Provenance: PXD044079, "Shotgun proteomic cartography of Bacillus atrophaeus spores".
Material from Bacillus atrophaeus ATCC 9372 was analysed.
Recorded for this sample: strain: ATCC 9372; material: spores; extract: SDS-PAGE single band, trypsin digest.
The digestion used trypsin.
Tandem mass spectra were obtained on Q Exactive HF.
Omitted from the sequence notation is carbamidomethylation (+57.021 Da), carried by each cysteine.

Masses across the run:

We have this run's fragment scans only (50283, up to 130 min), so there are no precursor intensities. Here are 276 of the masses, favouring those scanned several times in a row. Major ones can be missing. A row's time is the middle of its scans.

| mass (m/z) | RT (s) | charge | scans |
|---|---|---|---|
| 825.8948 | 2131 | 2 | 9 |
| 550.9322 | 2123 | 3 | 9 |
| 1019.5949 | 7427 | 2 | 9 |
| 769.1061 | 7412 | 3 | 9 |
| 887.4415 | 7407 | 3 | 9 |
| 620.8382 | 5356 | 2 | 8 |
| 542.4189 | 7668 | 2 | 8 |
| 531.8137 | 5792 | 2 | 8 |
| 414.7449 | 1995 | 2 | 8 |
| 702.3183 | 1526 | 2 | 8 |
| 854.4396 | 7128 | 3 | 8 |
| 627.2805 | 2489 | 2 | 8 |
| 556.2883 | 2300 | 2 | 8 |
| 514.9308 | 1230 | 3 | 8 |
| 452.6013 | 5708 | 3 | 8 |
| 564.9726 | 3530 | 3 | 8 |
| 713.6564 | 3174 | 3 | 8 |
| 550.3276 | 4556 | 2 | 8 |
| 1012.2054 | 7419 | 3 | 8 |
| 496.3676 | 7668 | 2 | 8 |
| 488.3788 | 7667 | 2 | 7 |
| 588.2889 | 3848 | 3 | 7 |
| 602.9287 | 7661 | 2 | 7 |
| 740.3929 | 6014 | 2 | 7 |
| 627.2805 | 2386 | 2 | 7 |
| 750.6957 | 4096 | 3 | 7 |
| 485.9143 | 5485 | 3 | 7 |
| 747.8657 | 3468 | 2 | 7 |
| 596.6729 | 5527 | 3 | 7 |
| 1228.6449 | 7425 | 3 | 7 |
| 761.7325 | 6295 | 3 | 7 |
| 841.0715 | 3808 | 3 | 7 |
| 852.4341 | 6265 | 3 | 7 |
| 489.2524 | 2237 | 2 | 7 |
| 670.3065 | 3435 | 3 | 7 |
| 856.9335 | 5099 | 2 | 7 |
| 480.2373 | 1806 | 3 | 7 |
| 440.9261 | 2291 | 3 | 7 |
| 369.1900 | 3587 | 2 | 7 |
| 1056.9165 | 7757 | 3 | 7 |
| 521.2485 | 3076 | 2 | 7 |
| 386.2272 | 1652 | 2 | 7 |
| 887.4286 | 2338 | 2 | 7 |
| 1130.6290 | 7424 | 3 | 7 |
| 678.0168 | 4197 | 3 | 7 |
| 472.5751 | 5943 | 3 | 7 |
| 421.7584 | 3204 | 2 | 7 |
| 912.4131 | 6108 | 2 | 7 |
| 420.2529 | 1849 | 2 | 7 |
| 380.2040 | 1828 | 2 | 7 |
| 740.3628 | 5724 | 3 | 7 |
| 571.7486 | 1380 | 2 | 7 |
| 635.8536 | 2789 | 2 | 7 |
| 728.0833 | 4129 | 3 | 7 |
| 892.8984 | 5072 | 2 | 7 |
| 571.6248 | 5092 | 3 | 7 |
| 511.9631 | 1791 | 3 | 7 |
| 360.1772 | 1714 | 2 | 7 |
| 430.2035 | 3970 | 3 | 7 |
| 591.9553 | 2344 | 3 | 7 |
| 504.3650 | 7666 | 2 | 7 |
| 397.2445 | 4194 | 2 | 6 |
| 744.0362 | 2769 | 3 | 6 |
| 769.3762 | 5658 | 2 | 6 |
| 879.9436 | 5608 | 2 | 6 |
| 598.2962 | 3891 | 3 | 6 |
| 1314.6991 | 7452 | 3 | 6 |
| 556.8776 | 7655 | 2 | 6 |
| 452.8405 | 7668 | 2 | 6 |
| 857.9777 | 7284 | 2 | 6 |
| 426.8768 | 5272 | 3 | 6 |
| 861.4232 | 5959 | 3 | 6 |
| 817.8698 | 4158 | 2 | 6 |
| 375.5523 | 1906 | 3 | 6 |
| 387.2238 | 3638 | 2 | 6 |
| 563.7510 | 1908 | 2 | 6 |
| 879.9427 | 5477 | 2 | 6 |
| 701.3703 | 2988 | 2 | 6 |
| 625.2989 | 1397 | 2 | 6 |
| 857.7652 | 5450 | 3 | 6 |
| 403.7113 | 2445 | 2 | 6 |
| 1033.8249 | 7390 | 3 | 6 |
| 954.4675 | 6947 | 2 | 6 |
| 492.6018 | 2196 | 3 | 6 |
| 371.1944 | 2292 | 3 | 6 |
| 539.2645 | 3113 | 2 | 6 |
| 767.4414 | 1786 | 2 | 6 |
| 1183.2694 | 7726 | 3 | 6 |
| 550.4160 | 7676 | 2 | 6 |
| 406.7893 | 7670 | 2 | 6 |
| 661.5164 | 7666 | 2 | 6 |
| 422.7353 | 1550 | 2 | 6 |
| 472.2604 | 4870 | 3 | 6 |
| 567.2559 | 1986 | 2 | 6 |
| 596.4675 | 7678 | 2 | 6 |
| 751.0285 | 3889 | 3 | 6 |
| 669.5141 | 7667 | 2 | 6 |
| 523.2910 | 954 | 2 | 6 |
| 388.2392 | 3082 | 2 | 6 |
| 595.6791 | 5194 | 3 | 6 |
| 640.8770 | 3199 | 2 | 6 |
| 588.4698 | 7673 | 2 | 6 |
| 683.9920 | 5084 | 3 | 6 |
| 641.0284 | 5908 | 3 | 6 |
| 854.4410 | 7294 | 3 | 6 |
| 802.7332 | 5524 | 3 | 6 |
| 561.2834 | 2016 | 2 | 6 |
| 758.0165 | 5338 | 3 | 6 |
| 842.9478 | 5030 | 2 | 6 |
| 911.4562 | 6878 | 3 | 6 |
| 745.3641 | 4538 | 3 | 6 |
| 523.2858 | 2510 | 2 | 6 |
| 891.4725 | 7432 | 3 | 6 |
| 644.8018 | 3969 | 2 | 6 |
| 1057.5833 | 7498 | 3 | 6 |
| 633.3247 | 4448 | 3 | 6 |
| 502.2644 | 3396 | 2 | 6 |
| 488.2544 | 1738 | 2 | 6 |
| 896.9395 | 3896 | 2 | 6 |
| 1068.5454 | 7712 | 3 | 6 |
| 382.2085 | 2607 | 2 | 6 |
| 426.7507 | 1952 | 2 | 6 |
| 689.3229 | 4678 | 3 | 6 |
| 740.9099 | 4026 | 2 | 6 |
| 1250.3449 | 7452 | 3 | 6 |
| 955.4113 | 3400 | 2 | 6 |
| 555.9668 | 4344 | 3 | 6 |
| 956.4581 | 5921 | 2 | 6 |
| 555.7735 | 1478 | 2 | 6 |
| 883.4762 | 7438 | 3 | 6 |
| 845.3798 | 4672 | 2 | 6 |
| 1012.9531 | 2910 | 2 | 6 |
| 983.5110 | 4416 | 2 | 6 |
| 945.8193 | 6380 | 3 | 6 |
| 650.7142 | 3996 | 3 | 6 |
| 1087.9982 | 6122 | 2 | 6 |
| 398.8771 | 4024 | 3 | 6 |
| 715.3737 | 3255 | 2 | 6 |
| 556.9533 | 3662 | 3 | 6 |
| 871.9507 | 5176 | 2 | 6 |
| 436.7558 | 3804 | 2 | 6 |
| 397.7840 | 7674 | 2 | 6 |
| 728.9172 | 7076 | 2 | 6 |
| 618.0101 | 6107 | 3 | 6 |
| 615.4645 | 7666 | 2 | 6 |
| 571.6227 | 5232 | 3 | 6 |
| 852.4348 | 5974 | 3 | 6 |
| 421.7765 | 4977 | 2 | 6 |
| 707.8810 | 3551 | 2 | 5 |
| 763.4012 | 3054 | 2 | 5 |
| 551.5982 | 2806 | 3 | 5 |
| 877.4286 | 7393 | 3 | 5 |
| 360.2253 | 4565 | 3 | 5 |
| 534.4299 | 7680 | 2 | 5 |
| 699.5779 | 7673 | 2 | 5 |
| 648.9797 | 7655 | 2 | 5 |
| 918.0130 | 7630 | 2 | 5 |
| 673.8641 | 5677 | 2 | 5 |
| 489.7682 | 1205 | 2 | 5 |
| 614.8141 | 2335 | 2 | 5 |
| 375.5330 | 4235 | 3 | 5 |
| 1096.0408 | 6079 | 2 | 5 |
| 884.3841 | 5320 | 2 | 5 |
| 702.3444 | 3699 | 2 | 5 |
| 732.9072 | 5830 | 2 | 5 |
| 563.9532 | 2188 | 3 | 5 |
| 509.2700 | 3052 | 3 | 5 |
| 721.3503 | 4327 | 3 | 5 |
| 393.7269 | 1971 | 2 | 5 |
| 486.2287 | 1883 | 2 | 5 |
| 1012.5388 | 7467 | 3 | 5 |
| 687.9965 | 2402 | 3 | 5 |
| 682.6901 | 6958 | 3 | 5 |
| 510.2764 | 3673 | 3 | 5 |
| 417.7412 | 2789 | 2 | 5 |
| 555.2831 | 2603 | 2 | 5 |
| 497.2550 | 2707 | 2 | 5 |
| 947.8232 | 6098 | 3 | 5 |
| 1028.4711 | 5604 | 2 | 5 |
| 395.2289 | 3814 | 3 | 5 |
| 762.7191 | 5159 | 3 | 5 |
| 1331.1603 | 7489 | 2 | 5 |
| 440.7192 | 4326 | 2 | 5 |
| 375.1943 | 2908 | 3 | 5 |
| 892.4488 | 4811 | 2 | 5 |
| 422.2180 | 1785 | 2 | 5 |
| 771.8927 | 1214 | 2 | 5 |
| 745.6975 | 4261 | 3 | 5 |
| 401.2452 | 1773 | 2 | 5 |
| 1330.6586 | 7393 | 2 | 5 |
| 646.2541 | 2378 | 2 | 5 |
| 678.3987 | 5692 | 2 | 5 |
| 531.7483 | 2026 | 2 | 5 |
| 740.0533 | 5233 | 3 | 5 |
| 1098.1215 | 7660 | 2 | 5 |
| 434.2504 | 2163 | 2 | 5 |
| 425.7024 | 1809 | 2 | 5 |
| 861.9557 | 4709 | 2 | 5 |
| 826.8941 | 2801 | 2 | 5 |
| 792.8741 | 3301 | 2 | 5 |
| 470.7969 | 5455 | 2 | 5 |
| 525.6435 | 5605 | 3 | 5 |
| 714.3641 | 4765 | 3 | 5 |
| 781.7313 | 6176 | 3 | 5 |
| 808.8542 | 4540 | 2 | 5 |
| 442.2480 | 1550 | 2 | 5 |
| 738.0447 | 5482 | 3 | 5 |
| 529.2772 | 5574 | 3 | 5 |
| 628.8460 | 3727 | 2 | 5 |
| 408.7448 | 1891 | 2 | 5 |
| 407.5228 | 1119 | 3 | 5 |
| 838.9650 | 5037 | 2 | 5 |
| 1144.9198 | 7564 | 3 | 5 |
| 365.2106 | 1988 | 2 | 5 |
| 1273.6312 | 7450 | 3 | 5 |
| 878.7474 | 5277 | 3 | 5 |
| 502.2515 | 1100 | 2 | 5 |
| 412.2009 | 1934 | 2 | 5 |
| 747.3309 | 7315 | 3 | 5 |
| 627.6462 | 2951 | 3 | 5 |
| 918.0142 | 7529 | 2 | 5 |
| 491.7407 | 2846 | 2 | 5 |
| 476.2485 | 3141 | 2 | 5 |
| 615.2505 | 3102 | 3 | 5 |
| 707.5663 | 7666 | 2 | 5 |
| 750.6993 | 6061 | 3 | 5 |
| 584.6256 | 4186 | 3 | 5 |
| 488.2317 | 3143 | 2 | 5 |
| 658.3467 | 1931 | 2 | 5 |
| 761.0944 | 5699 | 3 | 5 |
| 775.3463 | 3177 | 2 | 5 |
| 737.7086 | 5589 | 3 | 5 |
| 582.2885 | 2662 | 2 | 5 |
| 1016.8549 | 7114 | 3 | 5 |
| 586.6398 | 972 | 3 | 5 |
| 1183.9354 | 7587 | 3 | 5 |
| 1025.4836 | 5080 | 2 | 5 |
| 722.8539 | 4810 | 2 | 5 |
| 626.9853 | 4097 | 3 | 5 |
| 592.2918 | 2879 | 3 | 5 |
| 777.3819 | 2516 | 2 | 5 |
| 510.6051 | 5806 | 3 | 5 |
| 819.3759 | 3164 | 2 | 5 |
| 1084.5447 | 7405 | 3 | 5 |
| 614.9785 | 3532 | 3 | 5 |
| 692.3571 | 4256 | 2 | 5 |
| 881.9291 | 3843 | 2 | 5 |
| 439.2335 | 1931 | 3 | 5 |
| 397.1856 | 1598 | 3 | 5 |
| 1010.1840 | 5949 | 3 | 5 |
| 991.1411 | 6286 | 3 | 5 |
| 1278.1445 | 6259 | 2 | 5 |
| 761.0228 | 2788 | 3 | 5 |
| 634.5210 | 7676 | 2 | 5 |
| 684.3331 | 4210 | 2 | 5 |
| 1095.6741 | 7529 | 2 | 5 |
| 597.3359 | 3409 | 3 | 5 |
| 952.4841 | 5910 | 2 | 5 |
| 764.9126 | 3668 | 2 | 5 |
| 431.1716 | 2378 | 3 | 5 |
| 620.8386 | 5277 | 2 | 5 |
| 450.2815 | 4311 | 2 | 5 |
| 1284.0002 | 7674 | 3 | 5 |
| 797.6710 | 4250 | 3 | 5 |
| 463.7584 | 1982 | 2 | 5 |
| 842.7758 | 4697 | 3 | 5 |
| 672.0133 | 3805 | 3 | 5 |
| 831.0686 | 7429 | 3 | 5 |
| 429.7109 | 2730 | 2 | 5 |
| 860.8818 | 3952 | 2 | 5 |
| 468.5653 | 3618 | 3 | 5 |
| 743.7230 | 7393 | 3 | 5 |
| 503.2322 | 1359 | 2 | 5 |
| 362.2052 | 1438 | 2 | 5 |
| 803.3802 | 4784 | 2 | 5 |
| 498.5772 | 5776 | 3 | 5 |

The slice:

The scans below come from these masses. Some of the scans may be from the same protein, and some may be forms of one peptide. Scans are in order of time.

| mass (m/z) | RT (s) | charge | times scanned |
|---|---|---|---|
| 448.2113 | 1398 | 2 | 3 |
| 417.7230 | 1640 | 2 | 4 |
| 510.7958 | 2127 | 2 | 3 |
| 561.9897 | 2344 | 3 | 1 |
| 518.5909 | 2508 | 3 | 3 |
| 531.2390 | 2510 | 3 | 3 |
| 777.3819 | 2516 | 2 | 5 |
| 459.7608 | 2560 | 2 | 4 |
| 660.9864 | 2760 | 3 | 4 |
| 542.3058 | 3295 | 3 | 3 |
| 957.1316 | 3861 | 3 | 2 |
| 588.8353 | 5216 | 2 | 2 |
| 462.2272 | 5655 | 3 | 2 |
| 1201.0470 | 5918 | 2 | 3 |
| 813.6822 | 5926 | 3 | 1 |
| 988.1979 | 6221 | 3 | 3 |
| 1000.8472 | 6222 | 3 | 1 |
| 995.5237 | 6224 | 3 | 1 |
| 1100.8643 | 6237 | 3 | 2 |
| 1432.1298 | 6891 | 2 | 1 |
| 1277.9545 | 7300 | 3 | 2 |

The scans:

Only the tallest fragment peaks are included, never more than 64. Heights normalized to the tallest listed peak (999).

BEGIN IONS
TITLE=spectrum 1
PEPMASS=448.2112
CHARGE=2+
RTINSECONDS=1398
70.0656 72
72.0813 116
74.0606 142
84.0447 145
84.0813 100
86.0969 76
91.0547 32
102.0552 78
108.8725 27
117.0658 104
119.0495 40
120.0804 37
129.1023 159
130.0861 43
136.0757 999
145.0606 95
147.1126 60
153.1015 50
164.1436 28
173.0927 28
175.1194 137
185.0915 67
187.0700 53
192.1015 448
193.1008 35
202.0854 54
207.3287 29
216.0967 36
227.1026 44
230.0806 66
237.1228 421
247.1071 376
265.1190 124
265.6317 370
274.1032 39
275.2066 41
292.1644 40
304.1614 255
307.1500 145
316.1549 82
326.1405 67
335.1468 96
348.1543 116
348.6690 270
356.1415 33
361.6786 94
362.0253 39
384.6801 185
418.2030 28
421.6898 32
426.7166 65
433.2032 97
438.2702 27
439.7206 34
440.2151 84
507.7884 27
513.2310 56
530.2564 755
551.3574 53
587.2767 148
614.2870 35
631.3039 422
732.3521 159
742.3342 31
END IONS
Matched peaks: {"175.12": "y1", "304.16": "y2", "433.20": "y3", "530.26": "y4", "265.63": "y4 2+", "631.30": "y5", "316.15": "y5 2+", "732.35": "y6", "265.12": "b2", "513.23": "y4-NH3", "307.15": "y5-H2O 2+", "247.11": "b2-H2O", "348.15": "b3-H2O", "237.12": "a2", "227.10": "internal PE", "70.07": "imm P", "74.06": "imm T", "84.04": "imm E-H2O", "102.06": "imm E", "136.08": "imm Y"}
Best hit: YTTPEER
Confidence in the match: 99%
Source protein: 1-pyrroline-5-carboxylate dehydrogenase (rocA, A0ABM5M4L2)

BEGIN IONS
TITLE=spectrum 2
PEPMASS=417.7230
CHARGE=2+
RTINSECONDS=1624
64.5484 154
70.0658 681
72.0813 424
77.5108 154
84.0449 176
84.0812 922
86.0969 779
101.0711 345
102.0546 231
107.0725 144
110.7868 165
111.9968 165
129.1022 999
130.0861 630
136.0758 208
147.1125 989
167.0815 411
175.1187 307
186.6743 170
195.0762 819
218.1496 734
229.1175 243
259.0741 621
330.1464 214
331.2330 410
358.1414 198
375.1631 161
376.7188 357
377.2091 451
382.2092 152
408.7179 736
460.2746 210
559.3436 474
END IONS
Matched peaks: {"147.11": "y1", "218.15": "y2", "331.23": "y3", "460.27": "y4", "559.34": "y5", "129.10": "y1-H2O", "130.09": "y1-NH3", "259.07": "b2-NH3", "358.14": "b3-NH3", "101.07": "a1", "408.72": "precursor-H2O 2+", "229.12": "internal VE", "72.08": "imm V", "84.04": "imm E-H2O", "84.08": "imm K-NH3", "86.10": "imm L/I", "102.05": "imm E"}
Best hit: QM(ox)VELAK
Confidence in the match: 99%
Source protein: 1-pyrroline-5-carboxylate dehydrogenase (rocA, A0ABM5M4L2)

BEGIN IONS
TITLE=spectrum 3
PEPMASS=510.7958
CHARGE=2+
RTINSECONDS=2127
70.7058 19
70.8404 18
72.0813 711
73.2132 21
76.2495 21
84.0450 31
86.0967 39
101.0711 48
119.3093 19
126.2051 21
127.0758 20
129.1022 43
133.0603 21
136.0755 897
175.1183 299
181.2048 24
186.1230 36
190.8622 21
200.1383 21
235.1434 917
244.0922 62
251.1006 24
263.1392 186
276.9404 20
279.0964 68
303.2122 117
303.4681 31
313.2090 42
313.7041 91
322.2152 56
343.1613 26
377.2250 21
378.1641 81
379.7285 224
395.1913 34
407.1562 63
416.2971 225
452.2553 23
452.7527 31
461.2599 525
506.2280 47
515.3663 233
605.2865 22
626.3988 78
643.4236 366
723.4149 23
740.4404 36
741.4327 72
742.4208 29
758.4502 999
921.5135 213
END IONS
Matched peaks: {"175.12": "y1", "303.21": "y2", "416.30": "y3", "515.37": "y4", "643.42": "y5", "322.22": "y5 2+", "758.45": "y6", "379.73": "y6 2+", "921.51": "y7", "461.26": "y7 2+", "263.14": "b2", "378.16": "b3", "506.23": "b4", "605.29": "b5", "626.40": "y5-NH3", "313.70": "y5-NH3 2+", "740.44": "y6-H2O", "452.26": "y7-H2O 2+", "235.14": "a2", "244.09": "internal DQ", "251.10": "internal YD-CO", "279.10": "internal YD", "343.16": "internal DQV", "407.16": "internal YDQ", "72.08": "imm V", "84.05": "imm Q-NH3", "86.10": "imm L/I", "101.07": "imm Q", "136.08": "imm Y"}
Best hit: VYDQVLKR
Confidence in the match: 99%
Source protein: 1-pyrroline-5-carboxylate dehydrogenase (rocA, A0ABM5M4L2)

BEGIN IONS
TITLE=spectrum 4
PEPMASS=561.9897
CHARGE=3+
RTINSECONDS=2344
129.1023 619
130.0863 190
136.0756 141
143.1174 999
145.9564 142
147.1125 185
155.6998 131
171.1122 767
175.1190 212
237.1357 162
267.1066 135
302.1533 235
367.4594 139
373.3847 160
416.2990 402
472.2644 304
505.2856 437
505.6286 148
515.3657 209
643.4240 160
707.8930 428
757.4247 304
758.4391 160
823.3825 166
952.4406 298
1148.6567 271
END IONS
Relative to scan 3, the neutral mass is about 663.37 Da heavier. Shared peaks include scan 3's y1, y3, y4 and y5.
Matched peaks: {"175.12": "y1", "416.30": "y3", "515.37": "y4", "643.42": "y5", "707.89": "y11 2+", "472.26": "y11 3+", "757.42": "y12 2+", "505.29": "y12 3+", "171.11": "b2", "143.12": "a2", "237.14": "internal VH", "267.11": "internal HE", "136.08": "imm Y"}
Best hit: AVVHEKVYDQVLKR
Confidence in the match: 99%
Source protein: 1-pyrroline-5-carboxylate dehydrogenase (rocA, A0ABM5M4L2)

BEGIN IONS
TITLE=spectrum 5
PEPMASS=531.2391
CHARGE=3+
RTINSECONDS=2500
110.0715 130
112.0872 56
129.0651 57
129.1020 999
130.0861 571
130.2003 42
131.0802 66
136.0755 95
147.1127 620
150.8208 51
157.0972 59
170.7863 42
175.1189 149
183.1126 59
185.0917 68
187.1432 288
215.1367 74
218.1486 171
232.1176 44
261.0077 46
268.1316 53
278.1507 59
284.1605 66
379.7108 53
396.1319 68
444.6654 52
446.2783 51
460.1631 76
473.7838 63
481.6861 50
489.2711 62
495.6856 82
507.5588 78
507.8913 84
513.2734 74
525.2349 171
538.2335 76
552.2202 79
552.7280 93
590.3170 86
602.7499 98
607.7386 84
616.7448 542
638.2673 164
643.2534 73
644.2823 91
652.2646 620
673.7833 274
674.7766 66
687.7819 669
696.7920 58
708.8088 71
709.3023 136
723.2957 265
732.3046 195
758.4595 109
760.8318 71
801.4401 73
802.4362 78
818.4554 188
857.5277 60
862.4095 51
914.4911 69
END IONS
Matched peaks: {"147.11": "y1", "218.15": "y2", "489.27": "y5", "801.44": "y8", "760.83": "y14 2+", "507.56": "y14 3+", "396.13": "b7 2+", "460.16": "b8 2+", "495.69": "b9 2+", "552.22": "b10 2+", "616.74": "b11 2+", "652.26": "b12 2+", "687.78": "b13 2+", "723.30": "b14 2+", "129.10": "y1-H2O", "130.09": "y1-NH3", "644.28": "y12-H2O 2+", "708.81": "y13-NH3 2+", "607.74": "b11-H2O 2+", "643.25": "b12-H2O 2+", "131.08": "a2", "525.23": "precursor-H2O 3+", "110.07": "imm H", "507.89": "y14 3+ iso1"}
Best hit: ASQEHAEQAIEAAAK, carrying a calcium ion in place of two protons (+37.947 Da) at an undetermined site
Confidence in the match: 90%
Source protein: 1-pyrroline-5-carboxylate dehydrogenase (rocA, A0ABM5M4L2)

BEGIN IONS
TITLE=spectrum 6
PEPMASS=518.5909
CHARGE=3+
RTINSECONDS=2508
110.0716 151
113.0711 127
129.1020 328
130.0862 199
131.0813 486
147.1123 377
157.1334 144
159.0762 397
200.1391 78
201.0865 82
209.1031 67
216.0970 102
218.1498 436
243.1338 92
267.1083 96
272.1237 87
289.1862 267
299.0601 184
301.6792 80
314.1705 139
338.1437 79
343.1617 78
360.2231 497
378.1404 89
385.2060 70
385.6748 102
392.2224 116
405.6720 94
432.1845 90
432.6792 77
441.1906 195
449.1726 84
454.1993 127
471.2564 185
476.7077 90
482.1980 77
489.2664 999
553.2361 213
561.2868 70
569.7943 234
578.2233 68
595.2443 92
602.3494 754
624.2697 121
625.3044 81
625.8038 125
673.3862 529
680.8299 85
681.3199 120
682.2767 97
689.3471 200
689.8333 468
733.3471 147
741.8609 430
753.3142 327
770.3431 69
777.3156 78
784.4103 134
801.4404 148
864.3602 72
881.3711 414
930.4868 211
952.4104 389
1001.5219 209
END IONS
Relative to scan 5, this peptide measures about 37.94 Da lighter. Recurring here: scan 5's y1, y2, y5 and y8. Shifted by that mass, divided by the ion's charge: scan 5's b8 2+ to 441.19, b9 2+ to 476.71, y14 2+ to 741.86.
Matched peaks: {"147.11": "y1", "218.15": "y2", "289.19": "y3", "360.22": "y4", "489.27": "y5", "602.35": "y6", "301.68": "y6 2+", "673.39": "y7", "801.44": "y8", "930.49": "y9", "1001.52": "y10", "569.79": "y11 2+", "741.86": "y14 2+", "159.08": "b2", "553.24": "b5", "624.27": "b6", "753.31": "b7", "881.37": "b8", "441.19": "b8 2+", "952.41": "b9", "476.71": "b9 2+", "129.10": "y1-H2O", "130.09": "y1-NH3", "200.14": "y2-H2O", "471.26": "y5-H2O", "784.41": "y8-NH3", "392.22": "y8-H2O 2+", "561.29": "y11-NH3 2+", "625.30": "y12-H2O 2+", "625.80": "y12-NH3 2+", "689.83": "y13-NH3 2+", "733.35": "y14-NH3 2+", "432.18": "b8-H2O 2+", "432.68": "b8-NH3 2+", "131.08": "a2", "201.09": "internal AE", "209.10": "internal HA", "216.10": "internal SQ", "243.13": "internal IE", "267.11": "internal EH", "272.12": "internal EAA", "314.17": "internal AIE", "338.14": "internal EHA", "343.16": "internal EAAA", "385.21": "internal AIEA", "482.20": "internal SQEH", "110.07": "imm H"}
Best hit: ASQEHAEQAIEAAAK
Confidence in the match: 99%
Source protein: 1-pyrroline-5-carboxylate dehydrogenase (rocA, A0ABM5M4L2)

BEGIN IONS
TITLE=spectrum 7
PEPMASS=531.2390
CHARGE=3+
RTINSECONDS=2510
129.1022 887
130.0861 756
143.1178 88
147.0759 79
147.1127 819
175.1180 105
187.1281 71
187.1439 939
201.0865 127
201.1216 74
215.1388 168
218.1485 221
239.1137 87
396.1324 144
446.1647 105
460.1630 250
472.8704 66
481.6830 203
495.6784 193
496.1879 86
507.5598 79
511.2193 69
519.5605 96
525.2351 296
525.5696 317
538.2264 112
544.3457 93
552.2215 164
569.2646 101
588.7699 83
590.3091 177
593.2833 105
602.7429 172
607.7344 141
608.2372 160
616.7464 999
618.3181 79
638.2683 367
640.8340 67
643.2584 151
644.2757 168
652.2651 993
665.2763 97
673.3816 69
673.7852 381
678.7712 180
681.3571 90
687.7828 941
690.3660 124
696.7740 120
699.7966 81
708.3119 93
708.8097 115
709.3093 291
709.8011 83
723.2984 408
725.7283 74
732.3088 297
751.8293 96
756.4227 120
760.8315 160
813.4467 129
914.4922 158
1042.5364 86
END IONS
Same precursor as scan 5 and at about the same time. A modification may sit on another residue here, which would move the fragments between the two sites. The peaks in common include scan 5's b11 2+, b12 2+, b13 2+, b14 2+, y1, y2, y14 2+ and y14 3+.
Matched peaks: {"147.11": "y1", "218.15": "y2", "673.38": "y7", "588.77": "y11 2+", "760.83": "y14 2+", "507.56": "y14 3+", "396.13": "b7 2+", "460.16": "b8 2+", "495.68": "b9 2+", "552.22": "b10 2+", "616.75": "b11 2+", "652.27": "b12 2+", "687.78": "b13 2+", "723.30": "b14 2+", "129.10": "y1-H2O", "130.09": "y1-NH3", "201.12": "y2-NH3", "644.28": "y12-H2O 2+", "708.31": "y13-H2O 2+", "708.81": "y13-NH3 2+", "751.83": "y14-H2O 2+", "607.73": "b11-H2O 2+", "608.24": "b11-NH3 2+", "643.26": "b12-H2O 2+", "678.77": "b13-H2O 2+", "525.24": "precursor-H2O 3+", "525.57": "precursor-NH3 3+", "201.09": "internal EA"}
Best hit: ASQEHAEQAIEAAAK and a calcium ion in place of two protons (+37.947 Da), position not fixed by the fragments
Confidence in the match: 90%
Source protein: 1-pyrroline-5-carboxylate dehydrogenase (rocA, A0ABM5M4L2)

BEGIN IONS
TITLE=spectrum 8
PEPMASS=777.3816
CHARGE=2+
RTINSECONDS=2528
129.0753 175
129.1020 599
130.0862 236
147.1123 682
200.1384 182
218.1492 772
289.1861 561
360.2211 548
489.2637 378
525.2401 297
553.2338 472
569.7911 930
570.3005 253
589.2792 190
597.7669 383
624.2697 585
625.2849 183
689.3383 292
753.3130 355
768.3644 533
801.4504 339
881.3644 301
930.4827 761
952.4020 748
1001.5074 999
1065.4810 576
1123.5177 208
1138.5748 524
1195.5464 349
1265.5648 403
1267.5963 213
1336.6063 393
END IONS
The same neutral mass as scan 6, in a different charge state and at about the same time. The peaks in common include that scan's y2, y3, y4, y5, y8, y9, y10 and y11 2+.
Matched peaks: {"147.11": "y1", "218.15": "y2", "289.19": "y3", "360.22": "y4", "489.26": "y5", "801.45": "y8", "930.48": "y9", "1001.51": "y10", "1138.57": "y11", "569.79": "y11 2+", "553.23": "b5", "624.27": "b6", "753.31": "b7", "881.36": "b8", "952.40": "b9", "1065.48": "b10", "597.77": "b11 2+", "1265.56": "b12", "1336.61": "b13", "129.10": "y1-H2O", "130.09": "y1-NH3", "200.14": "y2-H2O", "689.34": "y13-H2O 2+", "525.24": "a5", "768.36": "precursor-H2O 2+"}
Best hit: ASQEHAEQAIEAAAK
Confidence in the match: 99%
Source protein: 1-pyrroline-5-carboxylate dehydrogenase (rocA, A0ABM5M4L2)

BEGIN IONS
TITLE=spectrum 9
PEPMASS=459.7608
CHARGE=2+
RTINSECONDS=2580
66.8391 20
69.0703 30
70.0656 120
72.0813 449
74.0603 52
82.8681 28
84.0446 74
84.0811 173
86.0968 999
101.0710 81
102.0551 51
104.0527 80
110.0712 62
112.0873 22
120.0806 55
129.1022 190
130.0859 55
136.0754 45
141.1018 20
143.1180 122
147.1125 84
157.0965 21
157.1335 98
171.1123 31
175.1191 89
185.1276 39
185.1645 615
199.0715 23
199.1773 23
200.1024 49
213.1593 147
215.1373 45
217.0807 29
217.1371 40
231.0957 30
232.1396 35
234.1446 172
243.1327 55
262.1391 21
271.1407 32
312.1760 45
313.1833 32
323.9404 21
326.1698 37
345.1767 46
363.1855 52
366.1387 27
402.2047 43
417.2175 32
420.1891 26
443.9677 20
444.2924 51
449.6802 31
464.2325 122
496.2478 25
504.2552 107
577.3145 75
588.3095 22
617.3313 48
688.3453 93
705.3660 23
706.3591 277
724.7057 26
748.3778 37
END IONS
Matched peaks: {"147.11": "y1", "234.14": "y2", "363.19": "y3", "464.23": "y4", "577.31": "y5", "706.36": "y6", "213.16": "b2", "129.10": "y1-H2O", "130.09": "y1-NH3", "345.18": "y3-H2O", "688.35": "y6-H2O", "185.16": "a2", "199.07": "internal ES-H2O", "215.14": "internal IT", "217.08": "internal ES", "231.10": "internal TE", "243.13": "internal IE", "72.08": "imm V", "74.06": "imm T", "84.04": "imm E-H2O", "84.08": "imm K-NH3", "86.10": "imm L/I", "102.06": "imm E"}
Best hit: VIEITESK
Confidence in the match: 99%
Source protein: 1-pyrroline-5-carboxylate dehydrogenase (rocA, A0ABM5M4L2)

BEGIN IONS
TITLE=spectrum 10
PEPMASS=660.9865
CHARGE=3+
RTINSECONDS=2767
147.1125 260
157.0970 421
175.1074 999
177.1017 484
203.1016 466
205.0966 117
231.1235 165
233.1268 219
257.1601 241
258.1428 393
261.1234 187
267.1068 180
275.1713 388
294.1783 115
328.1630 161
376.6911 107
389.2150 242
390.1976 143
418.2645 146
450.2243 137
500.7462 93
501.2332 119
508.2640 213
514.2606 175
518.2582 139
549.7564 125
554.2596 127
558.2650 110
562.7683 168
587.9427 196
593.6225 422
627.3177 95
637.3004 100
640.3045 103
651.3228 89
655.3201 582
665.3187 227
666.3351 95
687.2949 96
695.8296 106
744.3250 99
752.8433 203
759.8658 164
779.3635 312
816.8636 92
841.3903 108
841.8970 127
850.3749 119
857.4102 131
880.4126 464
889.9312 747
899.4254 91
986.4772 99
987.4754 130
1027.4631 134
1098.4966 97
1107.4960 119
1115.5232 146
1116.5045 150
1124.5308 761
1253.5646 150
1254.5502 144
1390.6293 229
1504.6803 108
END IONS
Matched peaks: {"147.11": "y1", "275.17": "y2", "390.20": "y3", "518.26": "y4", "665.32": "y5", "779.36": "y6", "880.41": "y7", "1027.46": "y8", "1124.53": "y9", "562.77": "y9 2+", "1253.56": "y10", "1390.63": "y11", "695.83": "y11 2+", "759.87": "y12 2+", "841.39": "y13 2+", "889.93": "y14 2+", "593.62": "y14 3+", "203.10": "b2", "857.41": "b7", "257.16": "y2-H2O", "258.14": "y2-NH3", "501.23": "y4-NH3", "1107.50": "y9-NH3", "554.26": "y9-NH3 2+", "687.29": "y11-NH3 2+", "175.11": "a2", "655.32": "precursor-NH3 3+", "233.13": "internal PY-CO", "261.12": "internal PY", "267.11": "internal HE", "389.22": "internal PYK", "558.27": "internal YKHE", "841.90": "y13 2+ iso1"}
Best hit: TTPYKHEPFTNFQDQK
Confidence in the match: 99%
Source protein: 1-pyrroline-5-carboxylate dehydrogenase (rocA, A0ABM5M4L2)

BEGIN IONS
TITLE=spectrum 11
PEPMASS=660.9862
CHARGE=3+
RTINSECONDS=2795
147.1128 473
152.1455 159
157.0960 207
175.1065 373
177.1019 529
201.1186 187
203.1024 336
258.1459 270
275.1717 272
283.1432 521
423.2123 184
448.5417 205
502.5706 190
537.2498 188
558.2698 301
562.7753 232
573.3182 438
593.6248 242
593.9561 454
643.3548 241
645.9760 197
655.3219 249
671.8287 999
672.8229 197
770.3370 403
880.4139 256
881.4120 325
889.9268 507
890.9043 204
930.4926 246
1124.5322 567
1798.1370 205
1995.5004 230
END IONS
Same precursor as scan 10 and at about the same time. Recurring here: that scan's b2, y1, y2, y7, y9, y9 2+, y14 2+ and y14 3+.
Matched peaks: {"147.11": "y1", "275.17": "y2", "880.41": "y7", "1124.53": "y9", "562.78": "y9 2+", "889.93": "y14 2+", "593.62": "y14 3+", "203.10": "b2", "258.15": "y2-NH3", "881.41": "y14-NH3 2+", "175.11": "a2", "558.27": "internal YKHE", "655.32": "internal PYKHE", "593.96": "y14 3+ iso1"}
Best hit: TTPYKHEPFTNFQDQK
Confidence in the match: 90%
Source protein: 1-pyrroline-5-carboxylate dehydrogenase (rocA, A0ABM5M4L2)

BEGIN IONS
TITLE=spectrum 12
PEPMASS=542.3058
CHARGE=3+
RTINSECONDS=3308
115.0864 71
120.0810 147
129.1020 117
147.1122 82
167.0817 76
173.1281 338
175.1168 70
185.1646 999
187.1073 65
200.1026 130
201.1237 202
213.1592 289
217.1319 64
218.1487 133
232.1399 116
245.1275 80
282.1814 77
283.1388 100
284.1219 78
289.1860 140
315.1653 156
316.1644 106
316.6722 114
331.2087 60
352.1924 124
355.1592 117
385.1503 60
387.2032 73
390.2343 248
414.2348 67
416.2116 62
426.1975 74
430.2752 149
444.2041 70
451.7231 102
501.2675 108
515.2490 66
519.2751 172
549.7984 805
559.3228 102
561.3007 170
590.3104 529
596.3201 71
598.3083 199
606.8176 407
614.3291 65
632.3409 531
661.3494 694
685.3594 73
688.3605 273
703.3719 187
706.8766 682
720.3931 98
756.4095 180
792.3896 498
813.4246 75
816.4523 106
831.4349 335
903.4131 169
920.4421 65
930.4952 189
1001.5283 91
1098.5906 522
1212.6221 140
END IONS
Matched peaks: {"175.12": "y1", "232.14": "y2", "331.21": "y3", "430.28": "y4", "559.32": "y5", "688.36": "y6", "816.45": "y7", "930.50": "y8", "1001.53": "y9", "501.27": "y9 2+", "1098.59": "y10", "549.80": "y10 2+", "1212.62": "y11", "606.82": "y11 2+", "706.88": "y13 2+", "756.41": "y14 2+", "213.16": "b2", "598.31": "b11 2+", "282.18": "b3-H2O", "185.16": "a2", "173.13": "internal SI-CO", "187.11": "internal VS", "201.12": "internal SI", "283.14": "internal NPA", "315.17": "internal SIN", "414.23": "internal VSIN"}
Best hit: IVSINPANKEEVVGR
Confidence in the match: 99%
Source protein: 1-pyrroline-5-carboxylate dehydrogenase (rocA, A0ABM5M4L2)

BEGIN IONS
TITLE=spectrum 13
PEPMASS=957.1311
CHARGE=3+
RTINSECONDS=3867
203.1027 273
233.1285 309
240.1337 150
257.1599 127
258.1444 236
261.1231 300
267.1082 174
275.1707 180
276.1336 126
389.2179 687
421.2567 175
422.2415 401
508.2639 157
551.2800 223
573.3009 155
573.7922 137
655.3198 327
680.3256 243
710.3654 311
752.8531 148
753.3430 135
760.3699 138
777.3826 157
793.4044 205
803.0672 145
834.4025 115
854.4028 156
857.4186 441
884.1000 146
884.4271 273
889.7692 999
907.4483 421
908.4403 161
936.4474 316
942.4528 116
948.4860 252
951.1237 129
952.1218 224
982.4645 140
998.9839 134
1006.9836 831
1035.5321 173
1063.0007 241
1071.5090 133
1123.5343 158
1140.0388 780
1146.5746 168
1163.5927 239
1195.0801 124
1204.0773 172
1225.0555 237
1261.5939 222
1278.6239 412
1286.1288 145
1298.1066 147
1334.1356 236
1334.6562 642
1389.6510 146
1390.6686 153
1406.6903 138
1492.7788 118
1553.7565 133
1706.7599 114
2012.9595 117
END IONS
Against scan 10, this peptide measures about 888.43 Da heavier. The peaks in common include scan 10's b2, b7 and y2. Moved by the same mass: that scan's y1 to 1035.53 (y8 here), y3 to 1278.62 (y10 here), y4 to 1406.69 (y11 here), y5 to 1553.76 (y12 here), y9 to 2012.96 (y16 here).
Matched peaks: {"275.17": "y2", "422.24": "y3", "551.28": "y4", "680.33": "y5", "793.40": "y6", "907.45": "y7", "1035.53": "y8", "1163.59": "y9", "1278.62": "y10", "1406.69": "y11", "1553.76": "y12", "777.38": "y12 2+", "834.40": "y13 2+", "2012.96": "y16", "1006.98": "y16 2+", "1071.51": "y17 2+", "1140.04": "y18 2+", "1204.08": "y19 2+", "1334.14": "y21 2+", "889.77": "y21 3+", "203.10": "b2", "857.42": "b7", "1706.76": "b14", "1298.11": "b21 2+", "257.16": "y2-H2O", "258.14": "y2-NH3", "1146.57": "y9-NH3", "573.79": "y9-NH3 2+", "1261.59": "y10-NH3", "1389.65": "y11-NH3", "1063.00": "y17-NH3 2+", "1195.08": "y19-H2O 2+", "573.30": "b5-H2O", "710.37": "b6-H2O", "936.45": "b8-H2O", "951.12": "precursor-H2O 3+", "233.13": "internal PY-CO", "261.12": "internal PY", "267.11": "internal HE", "276.13": "internal FQ", "389.22": "internal PYK", "655.32": "internal PYKHE"}
Best hit: TTPYKHEPFTNFQDQKNIEEFQK
Confidence in the match: 99%
Source protein: 1-pyrroline-5-carboxylate dehydrogenase (rocA, A0ABM5M4L2)

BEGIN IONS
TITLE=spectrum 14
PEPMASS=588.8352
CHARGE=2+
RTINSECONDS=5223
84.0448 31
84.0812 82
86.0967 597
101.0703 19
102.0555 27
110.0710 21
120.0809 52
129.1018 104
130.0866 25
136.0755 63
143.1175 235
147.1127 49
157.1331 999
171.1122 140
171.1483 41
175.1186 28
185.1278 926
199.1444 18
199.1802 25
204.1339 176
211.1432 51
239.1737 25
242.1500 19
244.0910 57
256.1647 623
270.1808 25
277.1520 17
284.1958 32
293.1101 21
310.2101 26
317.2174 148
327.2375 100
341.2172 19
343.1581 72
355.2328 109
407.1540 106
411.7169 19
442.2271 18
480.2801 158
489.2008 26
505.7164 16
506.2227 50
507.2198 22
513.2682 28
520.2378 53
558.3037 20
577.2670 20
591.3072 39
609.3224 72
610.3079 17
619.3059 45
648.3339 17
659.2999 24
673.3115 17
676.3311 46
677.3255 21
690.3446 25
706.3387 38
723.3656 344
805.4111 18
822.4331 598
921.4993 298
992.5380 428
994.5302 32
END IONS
Matched peaks: {"147.11": "y1", "204.13": "y2", "317.22": "y3", "480.28": "y4", "609.32": "y5", "723.37": "y6", "822.43": "y7", "411.72": "y7 2+", "921.50": "y8", "992.54": "y9", "185.13": "b2", "256.16": "b3", "355.23": "b4", "129.10": "y1-H2O", "130.09": "y1-NH3", "591.31": "y5-H2O", "706.34": "y6-NH3", "805.41": "y7-NH3", "157.13": "a2", "327.24": "a4", "143.12": "internal AV-CO", "171.11": "internal AV", "171.15": "internal VV-CO", "199.14": "internal VV", "244.09": "internal NE", "270.18": "internal AVV", "277.15": "internal YL", "284.20": "internal LAV", "293.11": "internal EY", "343.16": "internal VNE", "407.15": "internal NEY", "442.23": "internal VVNE", "506.22": "internal VNEY", "520.24": "internal NEYL", "84.04": "imm E-H2O", "84.08": "imm K-NH3", "86.10": "imm L/I", "102.06": "imm E", "136.08": "imm Y"}
Best hit: ALAVVNEYLGK
Confidence in the match: 99%
Source protein: 1-pyrroline-5-carboxylate dehydrogenase (rocA, A0ABM5M4L2)

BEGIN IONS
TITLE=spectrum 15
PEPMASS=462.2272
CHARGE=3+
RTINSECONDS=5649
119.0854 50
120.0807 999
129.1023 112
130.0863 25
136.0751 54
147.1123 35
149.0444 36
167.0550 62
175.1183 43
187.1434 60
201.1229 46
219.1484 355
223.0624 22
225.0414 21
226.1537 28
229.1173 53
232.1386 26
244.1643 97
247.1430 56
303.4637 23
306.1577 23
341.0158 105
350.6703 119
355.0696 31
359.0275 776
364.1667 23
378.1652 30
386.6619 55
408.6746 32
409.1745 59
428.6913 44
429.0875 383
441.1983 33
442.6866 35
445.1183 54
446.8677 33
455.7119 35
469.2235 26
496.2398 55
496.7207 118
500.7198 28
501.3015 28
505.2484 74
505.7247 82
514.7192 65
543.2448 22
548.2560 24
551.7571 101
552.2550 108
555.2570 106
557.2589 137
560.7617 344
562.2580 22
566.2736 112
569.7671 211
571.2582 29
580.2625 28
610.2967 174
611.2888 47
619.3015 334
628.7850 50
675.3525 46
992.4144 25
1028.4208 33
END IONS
Matched peaks: {"147.11": "y1", "244.16": "y2", "501.30": "y5", "455.71": "y8 2+", "505.25": "y9 2+", "569.77": "y10 2+", "619.30": "y11 2+", "247.14": "b2", "1028.42": "b9", "129.10": "y1-H2O", "130.09": "y1-NH3", "226.15": "y2-H2O", "496.24": "y9-H2O 2+", "560.76": "y10-H2O 2+", "610.30": "y11-H2O 2+", "219.15": "a2", "201.12": "internal VE-CO", "229.12": "internal VE", "120.08": "imm F"}
Best hit: FVEVLEESGLPK + a calcium ion in place of two protons (+37.947 Da) (site open)
Confidence in the match: 90%
Source protein: 1-pyrroline-5-carboxylate dehydrogenase (rocA, A0ABM5M4L2)

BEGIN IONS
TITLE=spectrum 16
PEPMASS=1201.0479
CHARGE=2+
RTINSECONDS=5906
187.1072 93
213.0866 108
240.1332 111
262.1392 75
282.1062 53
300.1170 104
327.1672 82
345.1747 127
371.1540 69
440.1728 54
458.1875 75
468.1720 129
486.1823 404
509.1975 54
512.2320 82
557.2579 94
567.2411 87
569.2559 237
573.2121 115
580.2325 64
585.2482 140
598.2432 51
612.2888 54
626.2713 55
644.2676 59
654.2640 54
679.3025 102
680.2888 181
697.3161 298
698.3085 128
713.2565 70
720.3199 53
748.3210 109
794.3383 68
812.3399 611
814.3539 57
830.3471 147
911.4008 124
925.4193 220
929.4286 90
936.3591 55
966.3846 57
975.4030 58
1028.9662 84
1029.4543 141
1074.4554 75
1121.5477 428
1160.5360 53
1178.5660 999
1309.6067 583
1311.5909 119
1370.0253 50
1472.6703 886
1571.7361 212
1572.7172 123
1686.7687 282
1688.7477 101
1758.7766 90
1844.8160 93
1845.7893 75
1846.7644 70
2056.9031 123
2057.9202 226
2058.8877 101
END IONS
Matched peaks: {"262.14": "y2", "512.23": "y4", "569.26": "y5", "697.32": "y6", "812.34": "y7", "925.42": "y8", "1121.55": "y10", "1178.57": "y11", "1309.61": "y12", "1472.67": "y13", "1571.74": "y14", "1686.77": "y15", "1844.82": "y17", "2056.90": "y19", "1028.97": "y19 2+", "187.11": "b2", "345.17": "b4", "557.26": "b6", "830.35": "b9", "929.43": "b10", "679.30": "y6-H2O", "680.29": "y6-NH3", "794.34": "y7-H2O", "1160.54": "y11-H2O", "240.13": "b3-H2O", "327.17": "b4-H2O", "626.27": "b7-H2O", "911.40": "b10-H2O", "1074.46": "b11-H2O", "213.09": "internal PD", "282.11": "internal SPD-H2O", "300.12": "internal SPD", "371.15": "internal ASPD", "486.18": "internal PDSAD", "585.25": "internal PDSADV", "2057.92": "y19 iso1"}
Best hit: VSASPDSADVYMGPVIDQGSYDK
Confidence in the match: 99%
Source protein: 1-pyrroline-5-carboxylate dehydrogenase (rocA, A0ABM5M4L2)

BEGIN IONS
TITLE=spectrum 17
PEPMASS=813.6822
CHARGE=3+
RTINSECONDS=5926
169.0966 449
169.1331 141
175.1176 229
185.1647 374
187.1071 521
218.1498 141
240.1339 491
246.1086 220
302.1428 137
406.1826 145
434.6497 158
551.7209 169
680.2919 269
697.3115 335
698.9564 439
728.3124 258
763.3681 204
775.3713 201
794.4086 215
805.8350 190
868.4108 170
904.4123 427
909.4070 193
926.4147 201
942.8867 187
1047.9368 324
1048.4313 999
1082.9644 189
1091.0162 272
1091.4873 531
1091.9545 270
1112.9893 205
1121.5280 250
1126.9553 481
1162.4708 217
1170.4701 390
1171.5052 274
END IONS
Matched peaks: {"697.31": "y6", "1121.53": "y10", "1047.94": "y19 2+", "1126.96": "y21 2+", "1170.47": "y22 2+", "187.11": "b2", "680.29": "y6-NH3", "728.31": "y13-NH3 2+", "169.10": "b2-H2O", "240.13": "b3-H2O", "246.11": "internal SAS"}
Best hit: VSASPDSADVYMGPVIDQGSYDK with a calcium ion in place of two protons (+37.947 Da); the site is not settled
Confidence in the match: 40%
Not ruled out: anything else (60%)
Source protein: 1-pyrroline-5-carboxylate dehydrogenase (rocA, A0ABM5M4L2), if the peptide is right

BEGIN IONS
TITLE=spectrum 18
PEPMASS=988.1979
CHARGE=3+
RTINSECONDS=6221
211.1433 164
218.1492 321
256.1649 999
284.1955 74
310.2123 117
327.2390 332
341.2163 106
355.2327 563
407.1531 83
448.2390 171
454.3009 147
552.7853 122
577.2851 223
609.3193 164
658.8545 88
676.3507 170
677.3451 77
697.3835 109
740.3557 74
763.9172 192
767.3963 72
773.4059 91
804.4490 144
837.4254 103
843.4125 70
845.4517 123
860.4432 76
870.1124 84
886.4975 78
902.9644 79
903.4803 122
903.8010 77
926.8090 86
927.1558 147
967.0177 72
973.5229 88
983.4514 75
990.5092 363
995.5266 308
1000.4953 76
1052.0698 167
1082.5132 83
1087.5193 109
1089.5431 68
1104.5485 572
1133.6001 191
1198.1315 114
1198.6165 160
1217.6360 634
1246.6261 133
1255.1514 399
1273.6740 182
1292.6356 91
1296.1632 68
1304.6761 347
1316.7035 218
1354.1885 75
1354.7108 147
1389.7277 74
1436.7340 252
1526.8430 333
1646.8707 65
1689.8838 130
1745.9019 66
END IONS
Against scan 14, this peptide measures about 1785.92 Da heavier. Recurring here: scan 14's b3 and b4. Shifted by that mass, divided by the ion's charge: scan 14's y7 2+ to 1304.68 (y23 2+ here).
Matched peaks: {"218.15": "y2", "448.24": "y4", "577.29": "y5", "676.35": "y6", "804.45": "y7", "990.51": "y9", "1104.55": "y10", "552.79": "y10 2+", "1217.64": "y11", "609.32": "y11 2+", "1316.70": "y12", "658.85": "y12 2+", "1526.84": "y14", "763.92": "y14 2+", "1689.88": "y15", "845.45": "y15 2+", "902.96": "y16 2+", "967.02": "y17 2+", "995.53": "y18 2+", "1052.07": "y19 2+", "1133.60": "y20 2+", "1198.13": "y21 2+", "1255.15": "y22 2+", "1304.68": "y23 2+", "1389.73": "y25 2+", "256.16": "b3", "355.23": "b4", "454.30": "b5", "697.38": "b7", "860.44": "b8", "973.52": "b9", "1273.67": "b12", "1436.73": "b13", "767.40": "b14 2+", "1646.87": "b15", "1087.52": "y10-NH3", "1246.63": "y22-NH3 2+", "1296.16": "y23-NH3 2+", "843.41": "b8-NH3", "327.24": "a4", "211.14": "internal PL", "284.20": "internal LAV", "310.21": "internal PLV", "407.15": "internal NEY"}
Best hit: ALAVVNEYLGKDYPLVINGEKVETEAK
Confidence in the match: 99%
Source protein: 1-pyrroline-5-carboxylate dehydrogenase (rocA, A0ABM5M4L2)

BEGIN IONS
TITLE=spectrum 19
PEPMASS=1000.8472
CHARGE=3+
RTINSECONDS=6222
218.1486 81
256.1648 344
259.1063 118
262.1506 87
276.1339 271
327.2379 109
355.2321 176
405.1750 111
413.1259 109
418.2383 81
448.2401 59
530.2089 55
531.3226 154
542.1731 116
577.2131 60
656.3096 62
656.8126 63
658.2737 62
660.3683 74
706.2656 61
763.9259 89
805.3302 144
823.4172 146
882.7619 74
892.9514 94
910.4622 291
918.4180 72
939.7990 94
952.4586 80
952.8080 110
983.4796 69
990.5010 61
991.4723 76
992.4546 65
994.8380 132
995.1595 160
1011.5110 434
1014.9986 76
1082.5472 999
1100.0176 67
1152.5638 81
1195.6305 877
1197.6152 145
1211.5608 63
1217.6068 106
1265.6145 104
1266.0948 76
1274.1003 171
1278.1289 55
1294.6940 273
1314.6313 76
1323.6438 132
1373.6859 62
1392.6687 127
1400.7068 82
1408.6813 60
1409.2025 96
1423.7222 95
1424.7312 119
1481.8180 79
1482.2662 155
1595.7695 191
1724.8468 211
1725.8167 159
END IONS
Matched peaks: {"218.15": "y2", "448.24": "y4", "990.50": "y9", "1217.61": "y11", "763.93": "y14 2+", "1152.56": "y20 2+", "1274.10": "y22 2+", "1323.64": "y23 2+", "1408.68": "y25 2+", "256.16": "b3", "355.23": "b4", "656.31": "b12 2+", "1265.61": "y22-NH3 2+", "1314.63": "y23-H2O 2+", "327.24": "a4", "994.84": "precursor-H2O 3+", "995.16": "precursor-NH3 3+", "656.81": "b12 2+ iso1"}
Best hit: ALAVVNEYLGKDYPLVINGEKVETEAK with a calcium ion in place of two protons (+37.947 Da); the site is not settled
Confidence in the match: 40%
Not ruled out: anything else (60%)
Source protein: 1-pyrroline-5-carboxylate dehydrogenase (rocA, A0ABM5M4L2), if the peptide is right

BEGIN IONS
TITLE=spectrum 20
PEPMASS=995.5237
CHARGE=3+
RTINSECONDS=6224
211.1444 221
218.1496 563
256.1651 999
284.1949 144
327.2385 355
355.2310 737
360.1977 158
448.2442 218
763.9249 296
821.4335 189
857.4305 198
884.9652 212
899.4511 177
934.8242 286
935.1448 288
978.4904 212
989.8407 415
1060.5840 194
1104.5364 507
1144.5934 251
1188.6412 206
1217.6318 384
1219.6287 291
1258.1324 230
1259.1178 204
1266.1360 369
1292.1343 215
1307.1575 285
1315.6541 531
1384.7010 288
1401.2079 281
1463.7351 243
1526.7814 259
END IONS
Matched peaks: {"218.15": "y2", "448.24": "y4", "1104.54": "y10", "1217.63": "y11", "763.92": "y14 2+", "1144.59": "y20 2+", "1266.14": "y22 2+", "1315.65": "y23 2+", "256.17": "b3", "355.23": "b4", "1307.16": "y23-NH3 2+", "327.24": "a4", "989.84": "precursor-NH3 3+", "211.14": "internal PL", "284.19": "internal LAV"}
Best hit: ALAVVNEYLGKDYPLVINGEKVETEAK with a sodium ion in place of a proton (+21.982 Da) (unlocalised)
Confidence in the match: 40%
Not ruled out: anything else (60%)
Source protein: 1-pyrroline-5-carboxylate dehydrogenase (rocA, A0ABM5M4L2), if the peptide is right

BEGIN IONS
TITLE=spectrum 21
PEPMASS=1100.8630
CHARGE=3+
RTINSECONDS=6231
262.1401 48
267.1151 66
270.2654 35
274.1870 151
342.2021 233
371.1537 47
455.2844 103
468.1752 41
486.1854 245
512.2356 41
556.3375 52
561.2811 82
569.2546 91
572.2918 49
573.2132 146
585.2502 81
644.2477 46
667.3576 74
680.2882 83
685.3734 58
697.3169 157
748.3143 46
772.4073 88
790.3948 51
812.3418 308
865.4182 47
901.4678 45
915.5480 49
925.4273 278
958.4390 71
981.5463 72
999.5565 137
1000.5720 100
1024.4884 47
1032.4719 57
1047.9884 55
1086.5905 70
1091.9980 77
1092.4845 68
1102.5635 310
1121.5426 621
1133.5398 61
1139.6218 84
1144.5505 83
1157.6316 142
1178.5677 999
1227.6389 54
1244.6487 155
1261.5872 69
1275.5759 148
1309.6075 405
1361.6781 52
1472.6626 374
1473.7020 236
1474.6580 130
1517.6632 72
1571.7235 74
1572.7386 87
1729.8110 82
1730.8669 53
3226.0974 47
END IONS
Relative to scan 16, the neutral mass is about 899.49 Da heavier. The peaks in common include that scan's y6, y7, y8, y10, y11, y12, y13 and y14. Moved by the same mass: scan 16's b2 to 1086.59 (b10 here), b4 to 1244.65 (b12 here).
Matched peaks: {"262.14": "y2", "512.24": "y4", "569.25": "y5", "697.32": "y6", "812.34": "y7", "925.43": "y8", "1024.49": "y9", "1121.54": "y10", "561.28": "y10 2+", "1178.57": "y11", "1309.61": "y12", "1472.66": "y13", "1571.72": "y14", "342.20": "b3", "455.28": "b4", "556.34": "b5", "685.37": "b6", "772.41": "b7", "999.56": "b9", "1086.59": "b10", "1157.63": "b11", "1244.65": "b12", "865.42": "b17 2+", "680.29": "y6-NH3", "667.36": "b6-H2O", "981.55": "b9-H2O", "1139.62": "b11-H2O", "1227.64": "b12-NH3", "371.15": "internal ASPD", "585.25": "internal PDSADV", "1572.74": "y14 iso1"}
Best hit: VIEITESKVSASPDSADVYMGPVIDQGSYDK
Confidence in the match: 99%
Source protein: 1-pyrroline-5-carboxylate dehydrogenase (rocA, A0ABM5M4L2)

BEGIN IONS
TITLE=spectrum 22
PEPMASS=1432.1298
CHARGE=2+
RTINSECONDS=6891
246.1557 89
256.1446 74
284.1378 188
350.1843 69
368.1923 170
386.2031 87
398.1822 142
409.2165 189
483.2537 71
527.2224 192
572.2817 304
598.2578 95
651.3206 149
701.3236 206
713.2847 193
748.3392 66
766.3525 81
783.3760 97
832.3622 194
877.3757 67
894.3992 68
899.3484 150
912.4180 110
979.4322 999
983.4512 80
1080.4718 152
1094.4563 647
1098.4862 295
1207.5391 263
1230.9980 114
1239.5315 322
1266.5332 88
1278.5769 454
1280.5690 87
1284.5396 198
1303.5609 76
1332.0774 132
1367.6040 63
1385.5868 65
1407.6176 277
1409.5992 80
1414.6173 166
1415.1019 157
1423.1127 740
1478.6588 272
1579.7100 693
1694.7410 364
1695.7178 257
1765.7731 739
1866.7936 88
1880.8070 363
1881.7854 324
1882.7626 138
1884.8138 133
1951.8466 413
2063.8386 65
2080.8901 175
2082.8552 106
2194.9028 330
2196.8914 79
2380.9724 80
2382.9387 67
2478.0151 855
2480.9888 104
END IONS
Matched peaks: {"246.16": "y2", "409.22": "y3", "572.28": "y4", "701.32": "y5", "832.36": "y6", "979.43": "y7", "1094.46": "y8", "1207.54": "y9", "1278.58": "y10", "1407.62": "y11", "1478.66": "y12", "1579.71": "y13", "1694.74": "y14", "1765.77": "y15", "1880.81": "y16", "1951.85": "y17", "2080.89": "y18", "2194.90": "y19", "2380.97": "y20", "2478.02": "y21", "1239.53": "y21 2+", "1303.56": "y22 2+", "1332.08": "y23 2+", "1367.60": "y24 2+", "386.20": "b4", "483.25": "b5", "783.38": "b7", "912.42": "b8", "983.45": "b9", "1098.49": "b10", "1284.54": "b12", "1385.59": "b13", "1884.81": "b18", "2063.84": "y18-NH3", "1231.00": "y21-NH3 2+", "368.19": "b4-H2O", "651.32": "b6-H2O", "766.35": "b7-NH3", "894.40": "b8-H2O", "1080.47": "b10-H2O", "1266.53": "b12-H2O", "1866.79": "b18-H2O", "1423.11": "precursor-H2O 2+", "256.14": "internal PW-CO", "284.14": "internal PW", "398.18": "internal PWN", "527.22": "internal PWNE", "598.26": "internal PWNEA", "713.28": "internal PWNEAD"}
Best hit: EAGKPWNEADADTAEAIDFMEYYAR
Confidence in the match: 99%
Source protein: 1-pyrroline-5-carboxylate dehydrogenase (rocA, A0ABM5M4L2)

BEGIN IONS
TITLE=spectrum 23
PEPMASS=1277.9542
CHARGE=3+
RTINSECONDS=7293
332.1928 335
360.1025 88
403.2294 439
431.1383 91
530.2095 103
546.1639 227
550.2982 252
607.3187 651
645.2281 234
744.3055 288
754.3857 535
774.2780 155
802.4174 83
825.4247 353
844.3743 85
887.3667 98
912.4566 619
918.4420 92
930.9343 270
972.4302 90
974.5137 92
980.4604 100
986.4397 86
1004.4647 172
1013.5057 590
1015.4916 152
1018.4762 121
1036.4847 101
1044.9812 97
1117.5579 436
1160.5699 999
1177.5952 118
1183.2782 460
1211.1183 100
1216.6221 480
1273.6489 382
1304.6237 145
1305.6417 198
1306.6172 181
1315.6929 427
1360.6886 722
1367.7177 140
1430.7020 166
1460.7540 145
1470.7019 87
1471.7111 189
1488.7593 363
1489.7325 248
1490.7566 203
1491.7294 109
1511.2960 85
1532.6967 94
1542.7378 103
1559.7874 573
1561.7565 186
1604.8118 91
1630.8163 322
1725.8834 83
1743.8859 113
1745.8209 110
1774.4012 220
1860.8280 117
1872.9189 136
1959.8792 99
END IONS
Matched peaks: {"332.19": "y3", "403.23": "y4", "550.30": "y5", "607.32": "y6", "754.39": "y7", "825.42": "y8", "912.46": "y9", "1013.51": "y10", "1160.57": "y11", "1273.65": "y12", "1360.69": "y13", "1488.76": "y14", "1630.82": "y16", "1743.89": "y17", "1872.92": "y18", "802.42": "b8", "1018.48": "b10", "1117.56": "b11", "1216.62": "b12", "1315.69": "b13", "1430.70": "b14", "1745.82": "b17", "1860.83": "b18", "930.93": "b18 2+", "980.46": "b19 2+", "1044.98": "b20 2+", "1471.71": "y14-NH3", "1725.88": "y17-H2O", "1542.74": "b15-NH3", "1036.48": "b20-NH3 2+", "360.10": "internal DED", "431.14": "internal DEDA"}
Best hit: VIAEM(ox)GGKDTVVVDEDADVELAAQSIFTSAFGFAGQK
Confidence in the match: 99%
Source protein: 1-pyrroline-5-carboxylate dehydrogenase (rocA, A0ABM5M4L2)

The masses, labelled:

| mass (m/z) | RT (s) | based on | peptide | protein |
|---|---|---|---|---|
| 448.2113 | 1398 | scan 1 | YTTPEER | rocA |
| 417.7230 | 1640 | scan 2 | QM(ox)VELAK | rocA |
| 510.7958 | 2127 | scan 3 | VYDQVLKR | rocA |
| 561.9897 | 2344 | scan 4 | AVVHEKVYDQVLKR | rocA |
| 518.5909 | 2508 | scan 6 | ASQEHAEQAIEAAAK | rocA |
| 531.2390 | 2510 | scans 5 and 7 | ASQEHAEQAIEAAAK + a calcium ion in place of two protons (+37.947 Da) (site open) | rocA |
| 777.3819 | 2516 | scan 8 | ASQEHAEQAIEAAAK | rocA |
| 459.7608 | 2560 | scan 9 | VIEITESK | rocA |
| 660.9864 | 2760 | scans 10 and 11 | TTPYKHEPFTNFQDQK | rocA |
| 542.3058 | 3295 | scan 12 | IVSINPANKEEVVGR | rocA |
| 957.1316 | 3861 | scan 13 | TTPYKHEPFTNFQDQKNIEEFQK | rocA |
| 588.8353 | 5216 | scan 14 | ALAVVNEYLGK | rocA |
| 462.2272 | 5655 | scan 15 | FVEVLEESGLPK with a calcium ion in place of two protons (+37.947 Da) (unlocalised) | rocA |
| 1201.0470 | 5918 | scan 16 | VSASPDSADVYMGPVIDQGSYDK | rocA |
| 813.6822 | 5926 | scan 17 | VSASPDSADVYMGPVIDQGSYDK and a calcium ion in place of two protons (+37.947 Da), position not fixed by the fragments (only a guess) | rocA, if the peptide is right |
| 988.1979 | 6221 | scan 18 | ALAVVNEYLGKDYPLVINGEKVETEAK | rocA |
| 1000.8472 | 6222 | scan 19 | ALAVVNEYLGKDYPLVINGEKVETEAK with a calcium ion in place of two protons (+37.947 Da); the site is not settled (only a guess) | rocA, if the peptide is right |
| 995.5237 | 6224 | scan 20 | ALAVVNEYLGKDYPLVINGEKVETEAK with a sodium ion in place of a proton (+21.982 Da); the site is not settled (only a guess) | rocA, if the peptide is right |
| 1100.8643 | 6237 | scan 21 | VIEITESKVSASPDSADVYMGPVIDQGSYDK | rocA |
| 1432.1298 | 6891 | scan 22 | EAGKPWNEADADTAEAIDFMEYYAR | rocA |
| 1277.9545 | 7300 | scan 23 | VIAEM(ox)GGKDTVVVDEDADVELAAQSIFTSAFGFAGQK | rocA |

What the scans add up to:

- Scans 1, 2, 3, 4, 5, 6, 7, 8, 9, 10, 11, 12, 13, 14, 15, 16, 18, 21, 22 and 23: 16 peptides of 1-pyrroline-5-carboxylate dehydrogenase (rocA, A0ABM5M4L2). These scans cover residues 2-66, 70-84, 91-97, 122-153, 217-228, 283-319 and 326-370 of its 515 residues. Scans 17, 19 and 20 may belong here too.